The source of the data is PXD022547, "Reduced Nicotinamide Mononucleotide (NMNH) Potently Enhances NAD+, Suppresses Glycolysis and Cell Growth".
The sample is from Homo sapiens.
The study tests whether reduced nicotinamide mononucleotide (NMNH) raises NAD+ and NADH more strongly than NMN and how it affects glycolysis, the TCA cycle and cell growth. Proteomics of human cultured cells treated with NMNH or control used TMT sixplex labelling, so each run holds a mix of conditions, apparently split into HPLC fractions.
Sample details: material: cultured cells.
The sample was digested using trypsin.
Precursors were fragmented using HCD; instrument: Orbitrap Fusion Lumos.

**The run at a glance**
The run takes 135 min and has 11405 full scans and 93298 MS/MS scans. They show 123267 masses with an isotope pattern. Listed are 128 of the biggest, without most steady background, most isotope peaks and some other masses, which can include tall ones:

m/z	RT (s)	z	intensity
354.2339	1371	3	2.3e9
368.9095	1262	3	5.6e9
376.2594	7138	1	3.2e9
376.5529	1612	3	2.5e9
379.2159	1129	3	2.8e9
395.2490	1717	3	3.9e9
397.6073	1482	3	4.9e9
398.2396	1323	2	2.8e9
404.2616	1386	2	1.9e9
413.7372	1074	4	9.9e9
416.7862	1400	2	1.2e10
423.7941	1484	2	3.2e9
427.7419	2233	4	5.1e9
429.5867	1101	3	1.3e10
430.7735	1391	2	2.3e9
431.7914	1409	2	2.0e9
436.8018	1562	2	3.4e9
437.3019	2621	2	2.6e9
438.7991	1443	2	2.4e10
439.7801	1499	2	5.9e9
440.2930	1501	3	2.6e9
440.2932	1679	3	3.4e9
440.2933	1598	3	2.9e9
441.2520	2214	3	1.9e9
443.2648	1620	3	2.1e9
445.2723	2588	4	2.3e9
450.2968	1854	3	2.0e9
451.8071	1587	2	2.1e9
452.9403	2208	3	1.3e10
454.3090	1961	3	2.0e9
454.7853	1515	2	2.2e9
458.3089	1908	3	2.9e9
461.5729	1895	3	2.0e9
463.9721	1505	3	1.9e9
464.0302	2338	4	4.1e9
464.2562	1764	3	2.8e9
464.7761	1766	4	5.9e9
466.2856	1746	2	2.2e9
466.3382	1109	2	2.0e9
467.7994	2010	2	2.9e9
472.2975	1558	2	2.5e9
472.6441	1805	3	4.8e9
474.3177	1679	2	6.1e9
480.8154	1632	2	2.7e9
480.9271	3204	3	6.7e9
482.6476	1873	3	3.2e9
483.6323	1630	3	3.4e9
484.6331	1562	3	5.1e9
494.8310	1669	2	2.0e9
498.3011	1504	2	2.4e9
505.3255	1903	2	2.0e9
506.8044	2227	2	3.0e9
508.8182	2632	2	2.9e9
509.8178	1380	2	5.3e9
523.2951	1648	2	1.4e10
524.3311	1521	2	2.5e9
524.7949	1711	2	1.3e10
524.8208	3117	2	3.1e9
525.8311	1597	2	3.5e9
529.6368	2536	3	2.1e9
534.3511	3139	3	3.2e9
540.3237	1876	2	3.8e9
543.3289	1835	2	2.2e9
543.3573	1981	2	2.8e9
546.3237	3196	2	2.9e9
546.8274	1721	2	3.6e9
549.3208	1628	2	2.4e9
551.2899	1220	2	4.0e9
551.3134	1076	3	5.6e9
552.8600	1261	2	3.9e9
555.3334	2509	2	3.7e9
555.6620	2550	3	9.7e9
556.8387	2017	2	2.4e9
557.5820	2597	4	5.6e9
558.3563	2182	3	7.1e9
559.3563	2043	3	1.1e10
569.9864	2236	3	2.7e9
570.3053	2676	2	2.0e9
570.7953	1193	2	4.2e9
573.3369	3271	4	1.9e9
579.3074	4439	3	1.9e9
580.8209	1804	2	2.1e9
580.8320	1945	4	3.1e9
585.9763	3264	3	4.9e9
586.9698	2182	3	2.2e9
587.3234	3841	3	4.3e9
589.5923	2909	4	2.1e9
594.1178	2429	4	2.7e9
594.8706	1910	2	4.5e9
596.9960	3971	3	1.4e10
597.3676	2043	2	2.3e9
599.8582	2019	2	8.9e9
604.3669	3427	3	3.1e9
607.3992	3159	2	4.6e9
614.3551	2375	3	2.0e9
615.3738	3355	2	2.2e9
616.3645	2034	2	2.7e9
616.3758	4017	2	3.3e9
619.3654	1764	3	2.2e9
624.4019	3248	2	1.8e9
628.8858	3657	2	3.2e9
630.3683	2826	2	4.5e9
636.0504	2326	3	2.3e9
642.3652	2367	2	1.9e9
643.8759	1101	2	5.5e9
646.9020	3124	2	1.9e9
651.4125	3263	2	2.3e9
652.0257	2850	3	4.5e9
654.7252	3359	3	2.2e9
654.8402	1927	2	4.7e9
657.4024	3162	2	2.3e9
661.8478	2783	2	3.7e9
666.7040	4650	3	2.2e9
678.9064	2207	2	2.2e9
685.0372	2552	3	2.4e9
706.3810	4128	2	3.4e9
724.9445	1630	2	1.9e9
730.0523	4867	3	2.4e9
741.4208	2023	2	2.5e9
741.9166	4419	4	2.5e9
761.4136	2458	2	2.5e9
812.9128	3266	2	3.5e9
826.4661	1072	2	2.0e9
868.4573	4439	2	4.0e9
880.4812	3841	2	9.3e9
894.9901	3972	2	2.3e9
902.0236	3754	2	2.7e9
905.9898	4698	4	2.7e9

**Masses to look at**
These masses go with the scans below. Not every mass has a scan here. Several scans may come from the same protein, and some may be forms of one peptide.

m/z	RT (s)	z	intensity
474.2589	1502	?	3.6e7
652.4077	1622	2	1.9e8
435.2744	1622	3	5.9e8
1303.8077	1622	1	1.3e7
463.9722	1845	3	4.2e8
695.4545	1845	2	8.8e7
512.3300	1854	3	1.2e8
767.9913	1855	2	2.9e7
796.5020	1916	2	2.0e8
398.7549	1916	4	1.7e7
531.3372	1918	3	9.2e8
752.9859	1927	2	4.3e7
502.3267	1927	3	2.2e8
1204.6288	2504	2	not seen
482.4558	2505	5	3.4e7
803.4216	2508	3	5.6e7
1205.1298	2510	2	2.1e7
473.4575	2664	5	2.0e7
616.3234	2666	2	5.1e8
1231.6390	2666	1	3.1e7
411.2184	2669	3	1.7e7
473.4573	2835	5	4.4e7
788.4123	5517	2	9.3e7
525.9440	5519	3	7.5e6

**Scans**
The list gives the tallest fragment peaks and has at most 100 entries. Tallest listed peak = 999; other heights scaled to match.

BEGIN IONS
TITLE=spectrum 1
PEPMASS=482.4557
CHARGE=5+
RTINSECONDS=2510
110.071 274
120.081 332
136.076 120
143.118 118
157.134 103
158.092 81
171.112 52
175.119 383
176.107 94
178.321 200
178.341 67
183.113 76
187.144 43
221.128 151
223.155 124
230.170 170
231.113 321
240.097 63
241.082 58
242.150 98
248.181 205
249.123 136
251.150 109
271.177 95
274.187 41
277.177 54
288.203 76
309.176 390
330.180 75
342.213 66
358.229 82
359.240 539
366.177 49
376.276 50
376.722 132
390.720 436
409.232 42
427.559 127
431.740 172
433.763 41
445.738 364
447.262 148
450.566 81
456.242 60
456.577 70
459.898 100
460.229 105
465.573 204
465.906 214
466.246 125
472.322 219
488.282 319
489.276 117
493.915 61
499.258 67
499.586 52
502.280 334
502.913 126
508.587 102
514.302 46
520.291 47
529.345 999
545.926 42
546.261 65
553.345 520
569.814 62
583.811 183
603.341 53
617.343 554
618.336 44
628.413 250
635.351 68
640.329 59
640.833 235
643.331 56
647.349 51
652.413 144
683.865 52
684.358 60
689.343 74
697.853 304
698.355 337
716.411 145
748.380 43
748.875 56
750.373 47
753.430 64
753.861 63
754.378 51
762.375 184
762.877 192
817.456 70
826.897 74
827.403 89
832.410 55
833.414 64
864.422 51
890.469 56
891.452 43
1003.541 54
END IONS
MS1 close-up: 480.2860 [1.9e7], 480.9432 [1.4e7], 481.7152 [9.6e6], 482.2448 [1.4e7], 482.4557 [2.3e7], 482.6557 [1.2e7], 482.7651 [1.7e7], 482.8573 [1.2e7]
Call: (+229.16)-HIDSAHLYNNEEQVGLAIR - almost certain, 99%
Fragment ions: 175.119 [y1 +R] | 288.203 [y2 +I] | 359.240 [y3 +A] | 472.322 [y4 +L] | 529.345 [y5 +G] | 628.413 [y6 +V] | 890.469 [b6] | 445.738 [b6^2] | 502.280 [b7^2 +L] | 583.811 [b8^2 +Y] | 640.833 [b9^2 +N] | 427.559 [b9^3] | 697.853 [b10^2 +N] | 465.573 [b10^3] | 762.375 [b11^2 +E] | 508.587 [b11^3] | 826.897 [b12^2 +E] | 158.092 [y1-NH3] | 271.177 [y2-NH3] | 342.213 [y3-NH3] | 689.343 [b10-NH3^2] | 753.861 [b11-NH3^2] | 242.150 [GLA internal] | 110.071 [imm. H] | 136.076 [imm. Y] | 230.170 [cleaved tag] | 465.906 [b10^3 M+1] | 698.355 [b10^2 M+1] | 762.877 [b11^2 M+1] | 827.403 [b12^2 M+1]

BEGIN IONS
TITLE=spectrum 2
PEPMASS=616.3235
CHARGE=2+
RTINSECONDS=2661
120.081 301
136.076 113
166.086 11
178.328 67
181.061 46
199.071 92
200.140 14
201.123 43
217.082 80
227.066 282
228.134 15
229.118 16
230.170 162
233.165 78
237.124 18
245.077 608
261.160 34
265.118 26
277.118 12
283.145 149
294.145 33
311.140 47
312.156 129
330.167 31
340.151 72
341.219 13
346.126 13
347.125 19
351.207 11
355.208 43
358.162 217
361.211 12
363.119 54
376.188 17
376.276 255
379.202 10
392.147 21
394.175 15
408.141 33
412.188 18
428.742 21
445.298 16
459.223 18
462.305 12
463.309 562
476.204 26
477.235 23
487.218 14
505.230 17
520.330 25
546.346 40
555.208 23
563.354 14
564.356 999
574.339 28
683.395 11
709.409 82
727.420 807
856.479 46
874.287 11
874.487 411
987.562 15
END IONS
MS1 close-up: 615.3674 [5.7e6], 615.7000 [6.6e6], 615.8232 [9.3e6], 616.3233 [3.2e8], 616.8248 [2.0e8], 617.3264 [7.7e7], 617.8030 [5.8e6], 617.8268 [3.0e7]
Call: EDIFYTSK(+229.16) - almost certain, 99%
Fragment ions: 376.276 [y1 +K(+229.16)] | 463.309 [y2 +S] | 564.356 [y3 +T] | 727.420 [y4 +Y] | 874.487 [y5 +F] | 245.077 [b2 +ED] | 358.162 [b3 +I] | 505.230 [b4 +F] | 445.298 [y2-H2O] | 546.346 [y3-H2O] | 709.409 [y4-H2O] | 355.208 [y4-H2O^2] | 856.479 [y5-H2O] | 428.742 [y5-H2O^2] | 227.066 [b2-H2O] | 340.151 [b3-H2O] | 487.218 [b4-H2O] | 217.082 [a2] | 330.167 [a3] | 477.235 [a4] | 201.123 [DI-CO internal] | 229.118 [DI internal] | 233.165 [IF-CO internal] | 237.124 [YT-CO internal] | 261.160 [IF internal] | 265.118 [YT internal] | 283.145 [FY-CO internal] | 311.140 [FY internal] | 376.188 [DIF internal] | 394.175 [FYT-H2O internal] | 412.188 [FYT internal] | 120.081 [imm. F] | 136.076 [imm. Y] | 230.170 [cleaved tag]

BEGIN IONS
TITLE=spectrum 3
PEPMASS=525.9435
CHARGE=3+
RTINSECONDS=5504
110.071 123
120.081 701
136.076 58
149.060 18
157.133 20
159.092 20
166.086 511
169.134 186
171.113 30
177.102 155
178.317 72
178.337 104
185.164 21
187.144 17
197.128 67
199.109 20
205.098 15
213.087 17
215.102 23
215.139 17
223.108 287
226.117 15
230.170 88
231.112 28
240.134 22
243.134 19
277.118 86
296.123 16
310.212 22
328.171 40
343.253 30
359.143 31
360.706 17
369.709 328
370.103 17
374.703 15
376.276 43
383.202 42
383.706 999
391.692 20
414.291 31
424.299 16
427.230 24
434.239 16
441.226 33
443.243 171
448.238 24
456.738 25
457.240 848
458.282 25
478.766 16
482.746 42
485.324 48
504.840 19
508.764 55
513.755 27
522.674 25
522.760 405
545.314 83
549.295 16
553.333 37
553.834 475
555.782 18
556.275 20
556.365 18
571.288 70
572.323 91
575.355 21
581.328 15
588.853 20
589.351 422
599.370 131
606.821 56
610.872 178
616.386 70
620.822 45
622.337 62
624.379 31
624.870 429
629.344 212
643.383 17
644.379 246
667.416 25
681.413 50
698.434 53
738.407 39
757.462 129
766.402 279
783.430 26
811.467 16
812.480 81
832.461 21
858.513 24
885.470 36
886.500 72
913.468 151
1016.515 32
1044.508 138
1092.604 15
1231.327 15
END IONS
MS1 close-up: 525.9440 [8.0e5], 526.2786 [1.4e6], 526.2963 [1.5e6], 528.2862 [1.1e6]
Call: (+229.16)-LNDGHFMPVLGF - almost certain, 99%
Fragment ions: 166.086 [y1 +F] | 223.108 [y2 +G] | 343.253 [b1 +(+229.16)-L] | 572.323 [b3 +ND] | 629.344 [b4 +G] | 766.402 [b5 +H] | 383.706 [b5^2] | 913.468 [b6 +F] | 457.240 [b6^2] | 1044.508 [b7 +M] | 522.760 [b7^2] | 571.288 [b8^2 +P] | 620.822 [b9^2 +V] | 205.098 [y2-H2O] | 374.703 [b5-H2O^2] | 448.238 [b6-H2O^2] | 513.755 [b7-H2O^2] | 738.407 [a5] | 1016.515 [a7] | 169.134 [PV-CO internal] | 171.113 [LG internal] | 197.128 [PV internal] | 310.212 [PVL internal] | 328.171 [MPV internal] | 110.071 [imm. H] | 120.081 [imm. F] | 230.170 [cleaved tag]

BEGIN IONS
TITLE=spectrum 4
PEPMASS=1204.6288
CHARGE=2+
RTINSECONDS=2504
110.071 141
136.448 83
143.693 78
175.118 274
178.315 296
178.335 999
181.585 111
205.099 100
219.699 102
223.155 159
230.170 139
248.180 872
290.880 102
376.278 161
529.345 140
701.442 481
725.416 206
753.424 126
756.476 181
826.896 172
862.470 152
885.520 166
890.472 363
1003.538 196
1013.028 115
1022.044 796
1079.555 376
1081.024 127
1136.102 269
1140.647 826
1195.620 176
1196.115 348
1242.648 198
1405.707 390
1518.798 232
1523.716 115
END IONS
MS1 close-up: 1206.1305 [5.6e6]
Same neutral mass as scan 1, in a different charge state and at about the same time. Recurring here: scan 1's b6, b12^2, y1 and y5.
Call: (+229.16)-HIDSAHLYNNEEQVGLAIR - highly likely, 90%
Fragment ions: 175.118 [y1 +R] | 529.345 [y5] | 756.476 [y7 +QV] | 885.520 [y8 +E] | 1242.648 [y11 +NNE] | 1405.707 [y12 +Y] | 1518.798 [y13 +L] | 753.424 [b5] | 890.472 [b6 +H] | 1003.538 [b7 +L] | 1523.716 [b11] | 826.896 [b12^2 +E] | 725.416 [a5] | 862.470 [a6] | 1195.620 [precursor-H2O^2] | 1196.115 [precursor-NH3^2] | 110.071 [imm. H] | 230.170 [cleaved tag]

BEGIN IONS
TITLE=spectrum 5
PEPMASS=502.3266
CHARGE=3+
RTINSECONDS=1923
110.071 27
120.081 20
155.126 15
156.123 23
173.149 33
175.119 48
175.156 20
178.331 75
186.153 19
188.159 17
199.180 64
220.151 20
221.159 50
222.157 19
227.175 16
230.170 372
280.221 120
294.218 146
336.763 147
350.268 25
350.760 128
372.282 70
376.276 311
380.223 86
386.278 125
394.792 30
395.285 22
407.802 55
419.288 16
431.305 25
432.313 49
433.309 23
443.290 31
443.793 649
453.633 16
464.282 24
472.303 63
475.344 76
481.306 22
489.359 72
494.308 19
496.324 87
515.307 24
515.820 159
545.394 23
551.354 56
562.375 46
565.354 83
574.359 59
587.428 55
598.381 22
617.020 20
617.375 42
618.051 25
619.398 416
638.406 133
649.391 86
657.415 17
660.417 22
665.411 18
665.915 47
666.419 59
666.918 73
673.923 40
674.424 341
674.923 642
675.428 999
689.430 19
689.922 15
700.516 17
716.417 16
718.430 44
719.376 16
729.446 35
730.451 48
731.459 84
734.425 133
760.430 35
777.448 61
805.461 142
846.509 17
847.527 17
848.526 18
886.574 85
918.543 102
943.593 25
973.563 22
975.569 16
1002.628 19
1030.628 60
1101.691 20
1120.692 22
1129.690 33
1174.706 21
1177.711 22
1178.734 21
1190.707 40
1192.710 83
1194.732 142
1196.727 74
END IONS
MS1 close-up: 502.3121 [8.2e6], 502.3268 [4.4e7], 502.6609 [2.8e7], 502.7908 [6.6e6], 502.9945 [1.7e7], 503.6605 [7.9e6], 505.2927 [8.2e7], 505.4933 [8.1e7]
Call: (+229.16)-K(+229.16)IADGSVK(+229.16) - almost certain, 99%
Fragment ions: 376.276 [y1 +K(+229.16)] | 475.344 [y2 +V] | 562.375 [y3 +S] | 619.398 [y4 +G] | 734.425 [y5 +D] | 805.461 [y6 +A] | 918.543 [y7 +I] | 587.428 [b1 +(+229.16)-K(+229.16)] | 294.218 [b1^2] | 700.516 [b2 +I] | 350.760 [b2^2] | 386.278 [b3^2 +A] | 886.574 [b4 +D] | 443.793 [b4^2] | 943.593 [b5 +G] | 472.303 [b5^2] | 1030.628 [b6 +S] | 515.820 [b6^2] | 1129.690 [b7 +V] | 565.354 [b7^2] | 716.417 [y5-H2O] | 1002.628 [a6] | 496.324 [precursor-H2O^3] | 230.170 [cleaved tag]

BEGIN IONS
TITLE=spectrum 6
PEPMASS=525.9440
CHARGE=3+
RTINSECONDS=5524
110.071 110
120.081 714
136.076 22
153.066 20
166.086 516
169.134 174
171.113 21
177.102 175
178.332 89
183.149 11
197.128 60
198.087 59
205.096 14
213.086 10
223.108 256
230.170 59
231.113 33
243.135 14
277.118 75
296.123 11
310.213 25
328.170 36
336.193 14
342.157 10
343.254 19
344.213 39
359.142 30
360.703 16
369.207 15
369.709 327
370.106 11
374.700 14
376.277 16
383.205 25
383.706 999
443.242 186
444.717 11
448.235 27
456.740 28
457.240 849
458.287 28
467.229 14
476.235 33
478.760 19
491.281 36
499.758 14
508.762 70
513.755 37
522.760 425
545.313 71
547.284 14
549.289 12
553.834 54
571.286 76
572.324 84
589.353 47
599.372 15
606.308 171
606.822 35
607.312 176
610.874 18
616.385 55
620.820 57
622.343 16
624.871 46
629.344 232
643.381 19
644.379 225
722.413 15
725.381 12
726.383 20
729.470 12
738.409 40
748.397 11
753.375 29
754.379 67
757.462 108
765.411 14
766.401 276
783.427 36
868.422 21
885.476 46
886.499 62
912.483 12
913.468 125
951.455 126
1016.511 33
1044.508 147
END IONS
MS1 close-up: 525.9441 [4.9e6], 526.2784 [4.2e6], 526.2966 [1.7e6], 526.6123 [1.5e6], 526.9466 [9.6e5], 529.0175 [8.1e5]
The same precursor as scan 3 and at about the same time. Recurring here: scan 3's b6, b6^2, b7, b7^2, b8^2, b9^2, y1 and y2.
Call: (+229.16)-LNDGHFMPVLGF - almost certain, 99%
Fragment ions: 166.086 [y1 +F] | 223.108 [y2 +G] | 336.193 [y3 +L] | 343.254 [b1 +(+229.16)-L] | 572.324 [b3 +ND] | 629.344 [b4 +G] | 766.401 [b5 +H] | 383.706 [b5^2] | 913.468 [b6 +F] | 457.240 [b6^2] | 1044.508 [b7 +M] | 522.760 [b7^2] | 571.286 [b8^2 +P] | 620.820 [b9^2 +V] | 205.096 [y2-H2O] | 748.397 [b5-H2O] | 374.700 [b5-H2O^2] | 448.235 [b6-H2O^2] | 513.755 [b7-H2O^2] | 738.409 [a5] | 885.476 [a6] | 1016.511 [a7] | 169.134 [PV-CO internal] | 171.113 [LG internal] | 197.128 [PV internal] | 310.213 [PVL internal] | 328.170 [MPV internal] | 342.157 [GHF internal] | 110.071 [imm. H] | 120.081 [imm. F] | 230.170 [cleaved tag]

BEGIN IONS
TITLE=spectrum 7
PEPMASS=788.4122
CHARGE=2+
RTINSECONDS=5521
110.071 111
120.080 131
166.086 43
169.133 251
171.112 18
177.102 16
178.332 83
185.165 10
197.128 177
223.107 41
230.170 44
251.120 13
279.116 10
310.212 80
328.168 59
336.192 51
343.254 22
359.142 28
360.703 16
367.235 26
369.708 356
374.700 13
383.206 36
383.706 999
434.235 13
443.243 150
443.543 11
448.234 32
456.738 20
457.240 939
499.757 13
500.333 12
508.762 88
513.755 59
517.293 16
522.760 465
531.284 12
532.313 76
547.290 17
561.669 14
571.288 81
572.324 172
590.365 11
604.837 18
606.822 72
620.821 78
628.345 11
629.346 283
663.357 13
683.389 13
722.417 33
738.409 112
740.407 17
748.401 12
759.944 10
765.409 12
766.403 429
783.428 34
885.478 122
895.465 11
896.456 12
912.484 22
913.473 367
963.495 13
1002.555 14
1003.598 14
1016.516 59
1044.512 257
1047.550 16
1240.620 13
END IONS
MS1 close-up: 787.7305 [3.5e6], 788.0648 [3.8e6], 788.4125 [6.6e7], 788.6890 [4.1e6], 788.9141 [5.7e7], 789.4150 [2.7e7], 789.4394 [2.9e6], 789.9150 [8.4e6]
Same neutral mass as scan 6, in a different charge state and at about the same time. Recurring here: scan 6's b6^2, b7, b7^2, b8^2, b9^2, y1, y2 and y3.
Call: (+229.16)-LNDGHFMPVLGF - almost certain, 99%
Fragment ions: 166.086 [y1 +F] | 223.107 [y2 +G] | 336.192 [y3 +L] | 532.313 [y5 +PV] | 663.357 [y6 +M] | 343.254 [b1 +(+229.16)-L] | 572.324 [b3 +ND] | 629.346 [b4 +G] | 766.403 [b5 +H] | 913.473 [b6 +F] | 457.240 [b6^2] | 1044.512 [b7 +M] | 522.760 [b7^2] | 571.288 [b8^2 +P] | 620.821 [b9^2 +V] | 748.401 [b5-H2O] | 895.465 [b6-H2O] | 448.234 [b6-H2O^2] | 513.755 [b7-H2O^2] | 738.409 [a5] | 885.478 [a6] | 1016.516 [a7] | 169.133 [PV-CO internal] | 171.112 [LG internal] | 197.128 [PV internal] | 251.120 [FM-CO internal] | 279.116 [FM internal] | 310.212 [PVL internal] | 328.168 [MPV internal] | 367.235 [PVLG internal] | 110.071 [imm. H] | 120.080 [imm. F] | 230.170 [cleaved tag]

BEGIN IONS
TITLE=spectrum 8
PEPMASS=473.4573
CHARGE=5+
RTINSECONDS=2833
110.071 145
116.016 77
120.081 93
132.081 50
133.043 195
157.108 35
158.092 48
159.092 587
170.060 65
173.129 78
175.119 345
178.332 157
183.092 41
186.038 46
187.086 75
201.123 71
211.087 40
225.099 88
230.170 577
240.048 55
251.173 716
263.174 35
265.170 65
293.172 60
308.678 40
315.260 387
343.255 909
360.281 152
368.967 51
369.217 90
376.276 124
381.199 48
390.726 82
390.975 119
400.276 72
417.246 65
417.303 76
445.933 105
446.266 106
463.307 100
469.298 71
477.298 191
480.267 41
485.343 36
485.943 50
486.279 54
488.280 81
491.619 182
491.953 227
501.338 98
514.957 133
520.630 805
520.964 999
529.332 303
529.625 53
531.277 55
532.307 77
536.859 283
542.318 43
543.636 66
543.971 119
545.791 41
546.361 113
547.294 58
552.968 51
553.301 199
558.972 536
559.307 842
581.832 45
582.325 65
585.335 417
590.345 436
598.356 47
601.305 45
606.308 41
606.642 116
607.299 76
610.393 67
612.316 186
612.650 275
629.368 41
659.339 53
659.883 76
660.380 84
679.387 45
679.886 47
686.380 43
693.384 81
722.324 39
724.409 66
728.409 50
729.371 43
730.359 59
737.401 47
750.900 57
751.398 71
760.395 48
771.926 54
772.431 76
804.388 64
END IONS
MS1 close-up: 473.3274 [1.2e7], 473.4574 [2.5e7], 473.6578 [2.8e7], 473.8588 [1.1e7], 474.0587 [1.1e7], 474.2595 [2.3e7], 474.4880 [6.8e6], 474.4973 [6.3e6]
Call: (+229.16)-LWC(+57.02)N(+0.98)SHRPELVRPALER - almost certain, 99%
Fragment ions: 175.119 [y1 +R] | 417.246 [y3 +LE] | 488.280 [y4 +A] | 585.335 [y5 +P] | 293.172 [y5^2] | 477.298 [y8^2 +LVR] | 590.345 [y10^2 +PE] | 445.933 [y11^3 +R] | 491.619 [y12^3 +H] | 520.630 [y13^3 +S] | 558.972 [y14^3 +N(+0.98)] | 612.316 [y15^3 +C(+57.02)] | 343.255 [b1 +(+229.16)-L] | 529.332 [b2 +W] | 804.388 [b4 +C(+57.02)N(+0.98)] | 157.108 [y1-H2O] | 158.092 [y1-NH3] | 724.409 [y6-NH3] | 581.832 [y10-NH3^2] | 659.883 [y11-NH3^2] | 728.409 [y12-NH3^2] | 771.926 [y13-NH3^2] | 315.260 [a1] | 501.338 [a2] | 225.099 [SH internal] | 381.199 [SHR internal] | 110.071 [imm. H] | 133.043 [imm. C(cam)] | 159.092 [imm. W] | 230.170 [cleaved tag] | 446.266 [y11^3 M+1] | 491.953 [y12^3 M+1] | 520.964 [y13^3 M+1] | 559.307 [y14^3 M+1] | 612.650 [y15^3 M+1] | 660.380 [y11-NH3^2 M+1] | 772.431 [y13-NH3^2 M+1]

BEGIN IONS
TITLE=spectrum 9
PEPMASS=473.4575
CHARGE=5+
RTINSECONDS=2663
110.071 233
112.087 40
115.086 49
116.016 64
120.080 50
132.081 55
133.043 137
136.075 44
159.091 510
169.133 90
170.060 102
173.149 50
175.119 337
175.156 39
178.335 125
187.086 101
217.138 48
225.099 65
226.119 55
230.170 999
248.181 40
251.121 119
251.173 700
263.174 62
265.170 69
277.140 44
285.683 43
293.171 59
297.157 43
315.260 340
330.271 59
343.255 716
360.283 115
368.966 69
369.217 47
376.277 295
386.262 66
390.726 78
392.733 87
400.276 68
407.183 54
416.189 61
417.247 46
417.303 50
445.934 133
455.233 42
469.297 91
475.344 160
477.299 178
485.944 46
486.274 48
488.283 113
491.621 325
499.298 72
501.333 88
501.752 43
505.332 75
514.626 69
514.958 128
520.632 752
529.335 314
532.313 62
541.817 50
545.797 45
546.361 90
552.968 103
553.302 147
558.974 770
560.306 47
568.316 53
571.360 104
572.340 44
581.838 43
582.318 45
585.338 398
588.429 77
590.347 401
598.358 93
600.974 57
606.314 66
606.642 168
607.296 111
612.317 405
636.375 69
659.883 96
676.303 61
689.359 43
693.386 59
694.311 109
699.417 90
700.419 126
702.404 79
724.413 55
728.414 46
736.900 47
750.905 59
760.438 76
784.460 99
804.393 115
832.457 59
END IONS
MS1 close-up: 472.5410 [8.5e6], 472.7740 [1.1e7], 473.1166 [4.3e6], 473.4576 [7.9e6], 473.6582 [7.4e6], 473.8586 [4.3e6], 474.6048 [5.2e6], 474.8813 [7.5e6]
Same precursor as scan 8, but 3 min earlier. The peaks in common include that scan's y5^2, y8^2, y10^2, y11^3, y12^3, y13^3, y14^3 and y15^3.
Call: (+229.16)-LWC(+57.02)N(+0.98)SHRPELVRPALER - almost certain, 98%
Fragment ions: 175.119 [y1 +R] | 417.247 [y3 +LE] | 488.283 [y4 +A] | 585.338 [y5 +P] | 293.171 [y5^2] | 477.299 [y8^2 +LVR] | 541.817 [y9^2 +E] | 590.347 [y10^2 +P] | 445.934 [y11^3 +R] | 491.621 [y12^3 +H] | 520.632 [y13^3 +S] | 558.974 [y14^3 +N(+0.98)] | 612.317 [y15^3 +C(+57.02)] | 343.255 [b1 +(+229.16)-L] | 529.335 [b2 +W] | 689.359 [b3 +C(+57.02)] | 804.393 [b4 +N(+0.98)] | 568.316 [y5-NH3] | 724.413 [y6-NH3] | 581.838 [y10-NH3^2] | 659.883 [y11-NH3^2] | 728.414 [y12-NH3^2] | 315.260 [a1] | 225.099 [SH internal] | 110.071 [imm. H] | 112.087 [imm. R-NH3] | 133.043 [imm. C(cam)] | 159.091 [imm. W] | 230.170 [cleaved tag]

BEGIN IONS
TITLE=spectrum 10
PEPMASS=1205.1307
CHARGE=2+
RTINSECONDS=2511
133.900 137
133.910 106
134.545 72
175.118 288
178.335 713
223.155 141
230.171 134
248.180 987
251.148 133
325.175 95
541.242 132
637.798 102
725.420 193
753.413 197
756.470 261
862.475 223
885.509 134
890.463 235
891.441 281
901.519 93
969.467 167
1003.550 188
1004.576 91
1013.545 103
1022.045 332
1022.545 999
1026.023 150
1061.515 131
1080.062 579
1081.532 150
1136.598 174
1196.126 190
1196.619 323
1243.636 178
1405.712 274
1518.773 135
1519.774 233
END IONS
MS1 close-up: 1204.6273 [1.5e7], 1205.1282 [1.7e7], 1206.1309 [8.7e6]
Call: (+229.16)-HIDSAHLYNNEEQVGLAIR via the M+1 peak - highly likely, 90%
Fragment ions: 175.118 [y1 +R] | 756.470 [y7] | 885.509 [y8 +E] | 1405.712 [y12] | 1518.773 [y13 +L] | 753.413 [b5] | 890.463 [b6 +H] | 1003.550 [b7 +L] | 862.475 [a6] | 1196.126 [precursor-NH3^2] | 230.171 [cleaved tag] | 1196.619 [precursor-NH3^2 M+1] | 1519.774 [y13 M+1]

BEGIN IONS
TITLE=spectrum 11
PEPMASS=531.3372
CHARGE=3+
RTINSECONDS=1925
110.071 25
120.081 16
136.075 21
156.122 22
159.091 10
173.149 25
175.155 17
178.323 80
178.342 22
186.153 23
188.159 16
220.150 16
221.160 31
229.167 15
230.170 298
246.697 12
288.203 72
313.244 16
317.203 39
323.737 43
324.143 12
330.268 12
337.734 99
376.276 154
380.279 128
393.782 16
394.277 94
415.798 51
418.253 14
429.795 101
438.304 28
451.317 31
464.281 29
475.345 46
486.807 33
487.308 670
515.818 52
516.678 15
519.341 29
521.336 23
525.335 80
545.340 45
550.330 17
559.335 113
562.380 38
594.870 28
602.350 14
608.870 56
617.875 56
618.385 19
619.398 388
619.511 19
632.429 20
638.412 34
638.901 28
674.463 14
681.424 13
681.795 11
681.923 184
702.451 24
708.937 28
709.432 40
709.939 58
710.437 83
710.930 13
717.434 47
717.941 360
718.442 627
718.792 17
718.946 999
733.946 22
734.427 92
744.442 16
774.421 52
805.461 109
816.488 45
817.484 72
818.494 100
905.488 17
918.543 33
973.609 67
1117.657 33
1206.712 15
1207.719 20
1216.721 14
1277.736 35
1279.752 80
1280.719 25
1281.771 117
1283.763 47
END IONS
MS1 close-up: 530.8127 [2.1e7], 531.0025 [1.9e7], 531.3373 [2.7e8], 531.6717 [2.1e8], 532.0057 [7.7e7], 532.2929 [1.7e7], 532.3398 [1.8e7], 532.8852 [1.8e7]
Against scan 5, the neutral mass is about 87.03 Da heavier. Shared peaks include scan 5's y1, y2, y3, y4, y5, y6 and y7. Shifted by that mass, divided by the ion's charge: scan 5's b1 to 674.463 (b2 here), b1^2 to 337.734 (b2^2 here), b2^2 to 394.277 (b3^2 here), b3^2 to 429.795 (b4^2 here), b4 to 973.609 (b5 here).
Call: (+229.16)-SK(+229.16)IADGSVK(+229.16) - almost certain, 99%
Fragment ions: 376.276 [y1 +K(+229.16)] | 475.345 [y2 +V] | 562.380 [y3 +S] | 619.398 [y4 +G] | 734.427 [y5 +D] | 805.461 [y6 +A] | 918.543 [y7 +I] | 638.412 [y8^2 +K(+229.16)] | 317.203 [b1 +(+229.16)-S] | 674.463 [b2 +K(+229.16)] | 337.734 [b2^2] | 394.277 [b3^2 +I] | 429.795 [b4^2 +A] | 973.609 [b5 +D] | 487.308 [b5^2] | 515.818 [b6^2 +G] | 1117.657 [b7 +S] | 559.335 [b7^2] | 1216.721 [b8 +V] | 608.870 [b8^2] | 550.330 [b7-H2O^2] | 525.335 [precursor-H2O^3] | 230.170 [cleaved tag]

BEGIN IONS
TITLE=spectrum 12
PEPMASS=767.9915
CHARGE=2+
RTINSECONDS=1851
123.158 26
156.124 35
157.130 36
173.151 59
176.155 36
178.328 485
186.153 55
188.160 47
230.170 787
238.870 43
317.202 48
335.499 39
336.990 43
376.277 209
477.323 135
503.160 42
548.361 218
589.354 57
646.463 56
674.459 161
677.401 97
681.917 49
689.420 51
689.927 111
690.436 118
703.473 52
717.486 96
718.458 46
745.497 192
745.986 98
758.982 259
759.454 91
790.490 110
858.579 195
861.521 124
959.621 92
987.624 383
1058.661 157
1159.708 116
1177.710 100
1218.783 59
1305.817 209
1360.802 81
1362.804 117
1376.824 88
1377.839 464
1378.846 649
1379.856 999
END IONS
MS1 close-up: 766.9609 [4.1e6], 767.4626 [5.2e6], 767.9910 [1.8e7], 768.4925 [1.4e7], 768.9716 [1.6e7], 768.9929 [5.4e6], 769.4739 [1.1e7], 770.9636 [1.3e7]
Call: (+229.16)-SK(+229.16)ALEATK(+229.16) - almost certain, 99%
Fragment ions: 376.277 [y1 +K(+229.16)] | 477.323 [y2 +T] | 548.361 [y3 +A] | 677.401 [y4 +E] | 790.490 [y5 +L] | 861.521 [y6 +A] | 1218.783 [y7 +K(+229.16)] | 317.202 [b1 +(+229.16)-S] | 674.459 [b2 +K(+229.16)] | 745.497 [b3 +A] | 858.579 [b4 +L] | 987.624 [b5 +E] | 1058.661 [b6 +A] | 1159.708 [b7 +T] | 646.463 [a2] | 758.982 [precursor-H2O^2] | 230.170 [cleaved tag]

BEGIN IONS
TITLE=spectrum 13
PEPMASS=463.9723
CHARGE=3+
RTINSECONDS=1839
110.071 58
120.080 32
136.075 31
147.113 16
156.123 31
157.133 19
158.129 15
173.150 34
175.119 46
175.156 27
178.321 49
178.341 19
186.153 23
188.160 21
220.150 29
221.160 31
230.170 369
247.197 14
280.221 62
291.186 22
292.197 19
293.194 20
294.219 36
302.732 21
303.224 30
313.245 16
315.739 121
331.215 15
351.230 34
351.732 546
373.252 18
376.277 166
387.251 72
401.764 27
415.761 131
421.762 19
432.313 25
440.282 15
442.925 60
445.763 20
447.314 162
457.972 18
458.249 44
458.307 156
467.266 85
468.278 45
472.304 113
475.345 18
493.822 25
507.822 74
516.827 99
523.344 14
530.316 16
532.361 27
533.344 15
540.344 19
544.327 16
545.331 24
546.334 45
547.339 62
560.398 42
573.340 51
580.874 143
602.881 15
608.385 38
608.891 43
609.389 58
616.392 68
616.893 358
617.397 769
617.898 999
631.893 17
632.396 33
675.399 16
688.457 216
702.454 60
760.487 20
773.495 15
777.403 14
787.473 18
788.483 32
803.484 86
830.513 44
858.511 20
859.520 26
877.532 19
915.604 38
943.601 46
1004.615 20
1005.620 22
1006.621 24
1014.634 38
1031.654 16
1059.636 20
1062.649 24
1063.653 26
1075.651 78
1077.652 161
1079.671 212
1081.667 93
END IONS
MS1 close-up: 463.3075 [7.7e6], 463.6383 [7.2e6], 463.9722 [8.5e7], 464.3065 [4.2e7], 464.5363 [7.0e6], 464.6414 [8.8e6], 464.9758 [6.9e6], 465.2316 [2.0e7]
Call: (+229.16)-K(+229.16)DAGLAK(+229.16) - highly likely, 95%
Fragment ions: 376.277 [y1 +K(+229.16)] | 447.314 [y2 +A] | 560.398 [y3 +L] | 688.457 [y5 +AG] | 803.484 [y6 +D] | 294.219 [b1^2 +(+229.16)-K(+229.16)] | 702.454 [b2 +D] | 351.732 [b2^2] | 773.495 [b3 +A] | 387.251 [b3^2] | 830.513 [b4 +G] | 415.761 [b4^2] | 943.601 [b5 +L] | 472.304 [b5^2] | 1014.634 [b6 +A] | 507.822 [b6^2] | 915.604 [a5] | 457.972 [precursor-H2O^3] | 230.170 [cleaved tag]

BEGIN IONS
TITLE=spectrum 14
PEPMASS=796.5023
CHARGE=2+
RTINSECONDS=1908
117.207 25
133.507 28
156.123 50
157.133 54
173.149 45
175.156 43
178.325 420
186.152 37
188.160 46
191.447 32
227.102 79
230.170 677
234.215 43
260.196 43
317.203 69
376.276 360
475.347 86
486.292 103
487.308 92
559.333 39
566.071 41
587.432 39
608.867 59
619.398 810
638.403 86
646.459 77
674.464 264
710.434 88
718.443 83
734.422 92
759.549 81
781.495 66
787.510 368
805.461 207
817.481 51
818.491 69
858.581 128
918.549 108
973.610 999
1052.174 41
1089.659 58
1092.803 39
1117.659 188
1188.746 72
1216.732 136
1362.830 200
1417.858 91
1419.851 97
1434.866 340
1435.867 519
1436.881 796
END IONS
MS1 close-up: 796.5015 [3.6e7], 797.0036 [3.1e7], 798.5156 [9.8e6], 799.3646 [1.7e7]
The same neutral mass as scan 11, at another charge and at about the same time. Recurring here: that scan's b8^2, y1, y2, y4, y5, y6, y7 and y8^2.
Call: (+229.16)-SK(+229.16)IADGSVK(+229.16) - almost certain, 99%
Fragment ions: 376.276 [y1 +K(+229.16)] | 475.347 [y2 +V] | 619.398 [y4 +GS] | 734.422 [y5 +D] | 805.461 [y6 +A] | 918.549 [y7 +I] | 638.403 [y8^2 +K(+229.16)] | 317.203 [b1 +(+229.16)-S] | 674.464 [b2 +K(+229.16)] | 858.581 [b4 +IA] | 973.610 [b5 +D] | 487.308 [b5^2] | 1117.659 [b7 +GS] | 559.333 [b7^2] | 1216.732 [b8 +V] | 608.867 [b8^2] | 646.459 [a2] | 759.549 [a3] | 230.170 [cleaved tag]

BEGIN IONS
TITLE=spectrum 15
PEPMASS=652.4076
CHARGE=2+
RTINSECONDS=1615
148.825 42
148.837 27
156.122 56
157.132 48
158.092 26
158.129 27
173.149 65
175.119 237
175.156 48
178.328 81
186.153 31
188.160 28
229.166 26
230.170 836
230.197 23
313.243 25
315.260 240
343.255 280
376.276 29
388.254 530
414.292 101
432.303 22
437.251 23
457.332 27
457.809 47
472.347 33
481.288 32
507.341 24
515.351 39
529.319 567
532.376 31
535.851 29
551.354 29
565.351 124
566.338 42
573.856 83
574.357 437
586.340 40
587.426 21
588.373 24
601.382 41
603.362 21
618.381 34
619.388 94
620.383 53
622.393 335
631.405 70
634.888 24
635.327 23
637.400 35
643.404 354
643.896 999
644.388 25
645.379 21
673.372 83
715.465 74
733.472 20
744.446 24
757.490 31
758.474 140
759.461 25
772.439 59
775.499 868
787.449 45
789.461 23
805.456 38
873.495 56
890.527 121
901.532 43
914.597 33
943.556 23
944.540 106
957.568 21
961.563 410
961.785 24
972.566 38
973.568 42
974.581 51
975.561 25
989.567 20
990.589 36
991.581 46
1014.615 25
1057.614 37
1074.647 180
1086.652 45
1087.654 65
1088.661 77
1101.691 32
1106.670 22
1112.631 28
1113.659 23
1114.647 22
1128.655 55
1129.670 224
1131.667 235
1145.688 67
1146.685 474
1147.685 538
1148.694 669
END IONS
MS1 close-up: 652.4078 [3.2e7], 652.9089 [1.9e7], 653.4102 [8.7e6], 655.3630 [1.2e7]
Call: (+229.16)-IADGSVK(+229.16)R - almost certain, 99%
Fragment ions: 175.119 [y1 +R] | 532.376 [y2 +K(+229.16)] | 775.499 [y5 +GSV] | 388.254 [y5^2] | 890.527 [y6 +D] | 961.563 [y7 +A] | 481.288 [y7^2] | 343.255 [b1 +(+229.16)-I] | 414.292 [b2 +A] | 529.319 [b3 +D] | 586.340 [b4 +G] | 673.372 [b5 +S] | 772.439 [b6 +V] | 565.351 [b7^2 +K(+229.16)] | 158.092 [y1-NH3] | 515.351 [y2-NH3] | 757.490 [y5-H2O] | 758.474 [y5-NH3] | 873.495 [y6-NH3] | 437.251 [y6-NH3^2] | 943.556 [y7-H2O] | 944.540 [y7-NH3] | 315.260 [a1] | 645.379 [a5] | 744.446 [a6] | 643.404 [precursor-H2O^2] | 643.896 [precursor-NH3^2] | 457.332 [VK(+229.16) internal] | 230.170 [cleaved tag]

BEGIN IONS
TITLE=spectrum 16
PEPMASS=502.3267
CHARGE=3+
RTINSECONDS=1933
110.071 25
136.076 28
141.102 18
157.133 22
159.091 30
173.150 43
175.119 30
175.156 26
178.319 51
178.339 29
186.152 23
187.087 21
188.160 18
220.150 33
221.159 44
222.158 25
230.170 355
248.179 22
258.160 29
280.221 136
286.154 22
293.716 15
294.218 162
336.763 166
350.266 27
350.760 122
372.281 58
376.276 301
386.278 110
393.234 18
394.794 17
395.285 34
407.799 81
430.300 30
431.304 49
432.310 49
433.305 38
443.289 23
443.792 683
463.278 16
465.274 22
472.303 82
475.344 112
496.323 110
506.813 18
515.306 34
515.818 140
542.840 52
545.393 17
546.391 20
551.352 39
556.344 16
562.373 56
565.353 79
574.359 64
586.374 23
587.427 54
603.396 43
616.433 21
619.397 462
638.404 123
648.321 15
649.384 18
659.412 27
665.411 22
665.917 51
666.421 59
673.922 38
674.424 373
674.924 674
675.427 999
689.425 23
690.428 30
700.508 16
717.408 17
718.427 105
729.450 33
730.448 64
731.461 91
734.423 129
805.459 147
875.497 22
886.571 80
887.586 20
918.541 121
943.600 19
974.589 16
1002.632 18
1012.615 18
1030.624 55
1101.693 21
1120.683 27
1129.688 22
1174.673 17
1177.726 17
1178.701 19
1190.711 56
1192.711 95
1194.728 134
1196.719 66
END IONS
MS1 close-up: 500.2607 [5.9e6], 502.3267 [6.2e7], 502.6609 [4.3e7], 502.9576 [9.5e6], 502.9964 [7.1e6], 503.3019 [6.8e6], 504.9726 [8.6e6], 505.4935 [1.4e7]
The same precursor as scan 5 and at about the same time. Shared peaks include scan 5's b7^2, y1, y2, y3, y4, y5, y6 and y7.
Call: (+229.16)-K(+229.16)IADGSVK(+229.16) - almost certain, 99%
Fragment ions: 376.276 [y1 +K(+229.16)] | 475.344 [y2 +V] | 562.373 [y3 +S] | 619.397 [y4 +G] | 734.423 [y5 +D] | 805.459 [y6 +A] | 918.541 [y7 +I] | 587.427 [b1 +(+229.16)-K(+229.16)] | 294.218 [b1^2] | 700.508 [b2 +I] | 350.760 [b2^2] | 386.278 [b3^2 +A] | 886.571 [b4 +D] | 443.792 [b4^2] | 943.600 [b5 +G] | 472.303 [b5^2] | 1030.624 [b6 +S] | 515.818 [b6^2] | 1129.688 [b7 +V] | 565.353 [b7^2] | 1012.615 [b6-H2O] | 506.813 [b6-H2O^2] | 556.344 [b7-H2O^2] | 1002.632 [a6] | 496.323 [precursor-H2O^3] | 230.170 [cleaved tag]

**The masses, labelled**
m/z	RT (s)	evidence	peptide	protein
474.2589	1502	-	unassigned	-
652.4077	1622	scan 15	(+229.16)-IADGSVK(+229.16)R	AKR1C1 (or a close relative)
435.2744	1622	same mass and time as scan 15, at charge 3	(+229.16)-IADGSVK(+229.16)R	AKR1C1 (or a close relative)
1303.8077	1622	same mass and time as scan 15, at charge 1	(+229.16)-IADGSVK(+229.16)R	AKR1C1 (or a close relative)
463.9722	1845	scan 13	(+229.16)-K(+229.16)DAGLAK(+229.16)	AKR1C1 (or a close relative)
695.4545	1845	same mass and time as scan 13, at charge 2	(+229.16)-K(+229.16)DAGLAK(+229.16)	AKR1C1 (or a close relative)
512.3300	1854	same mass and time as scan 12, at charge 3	(+229.16)-SK(+229.16)ALEATK(+229.16)	AKR1C1
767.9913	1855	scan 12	(+229.16)-SK(+229.16)ALEATK(+229.16)	AKR1C1
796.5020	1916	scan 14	(+229.16)-SK(+229.16)IADGSVK(+229.16)	AKR1C1 (or a close relative)
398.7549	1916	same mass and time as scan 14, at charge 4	(+229.16)-SK(+229.16)IADGSVK(+229.16)	AKR1C1 (or a close relative)
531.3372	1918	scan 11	(+229.16)-SK(+229.16)IADGSVK(+229.16)	AKR1C1 (or a close relative)
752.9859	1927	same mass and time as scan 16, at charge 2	(+229.16)-K(+229.16)IADGSVK(+229.16)	AKR1C1 (or a close relative)
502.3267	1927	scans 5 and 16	(+229.16)-K(+229.16)IADGSVK(+229.16)	AKR1C1 (or a close relative)
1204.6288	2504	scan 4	(+229.16)-HIDSAHLYNNEEQVGLAIR	AKR1C1 (or a close relative)
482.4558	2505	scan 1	(+229.16)-HIDSAHLYNNEEQVGLAIR	AKR1C1 (or a close relative)
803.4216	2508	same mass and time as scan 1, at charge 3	(+229.16)-HIDSAHLYNNEEQVGLAIR	AKR1C1 (or a close relative)
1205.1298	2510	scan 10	(+229.16)-HIDSAHLYNNEEQVGLAIR via the M+1 peak	AKR1C1 (or a close relative)
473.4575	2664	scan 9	(+229.16)-LWC(+57.02)N(+0.98)SHRPELVRPALER	AKR1C1
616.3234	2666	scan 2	EDIFYTSK(+229.16)	AKR1C1 (or a close relative)
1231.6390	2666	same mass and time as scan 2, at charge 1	EDIFYTSK(+229.16)	AKR1C1 (or a close relative)
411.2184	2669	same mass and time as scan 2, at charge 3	EDIFYTSK(+229.16)	AKR1C1 (or a close relative)
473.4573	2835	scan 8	(+229.16)-LWC(+57.02)N(+0.98)SHRPELVRPALER	AKR1C1
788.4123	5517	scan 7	(+229.16)-LNDGHFMPVLGF	AKR1C1 (or a close relative)
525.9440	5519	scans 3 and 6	(+229.16)-LNDGHFMPVLGF	AKR1C1 (or a close relative)

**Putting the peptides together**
- Scans 1, 2, 3, 4, 5, 6, 7, 8, 9, 10, 11, 12, 13, 14, 15 and 16: 9 peptides of Aldo-keto reductase family 1 member C1 (AKR1C1, Q04828). These scans cover residues 10-21, 32-39, 48-101 and 155-161 of its 323 residues. 7 of the peptides could also come from a close relative.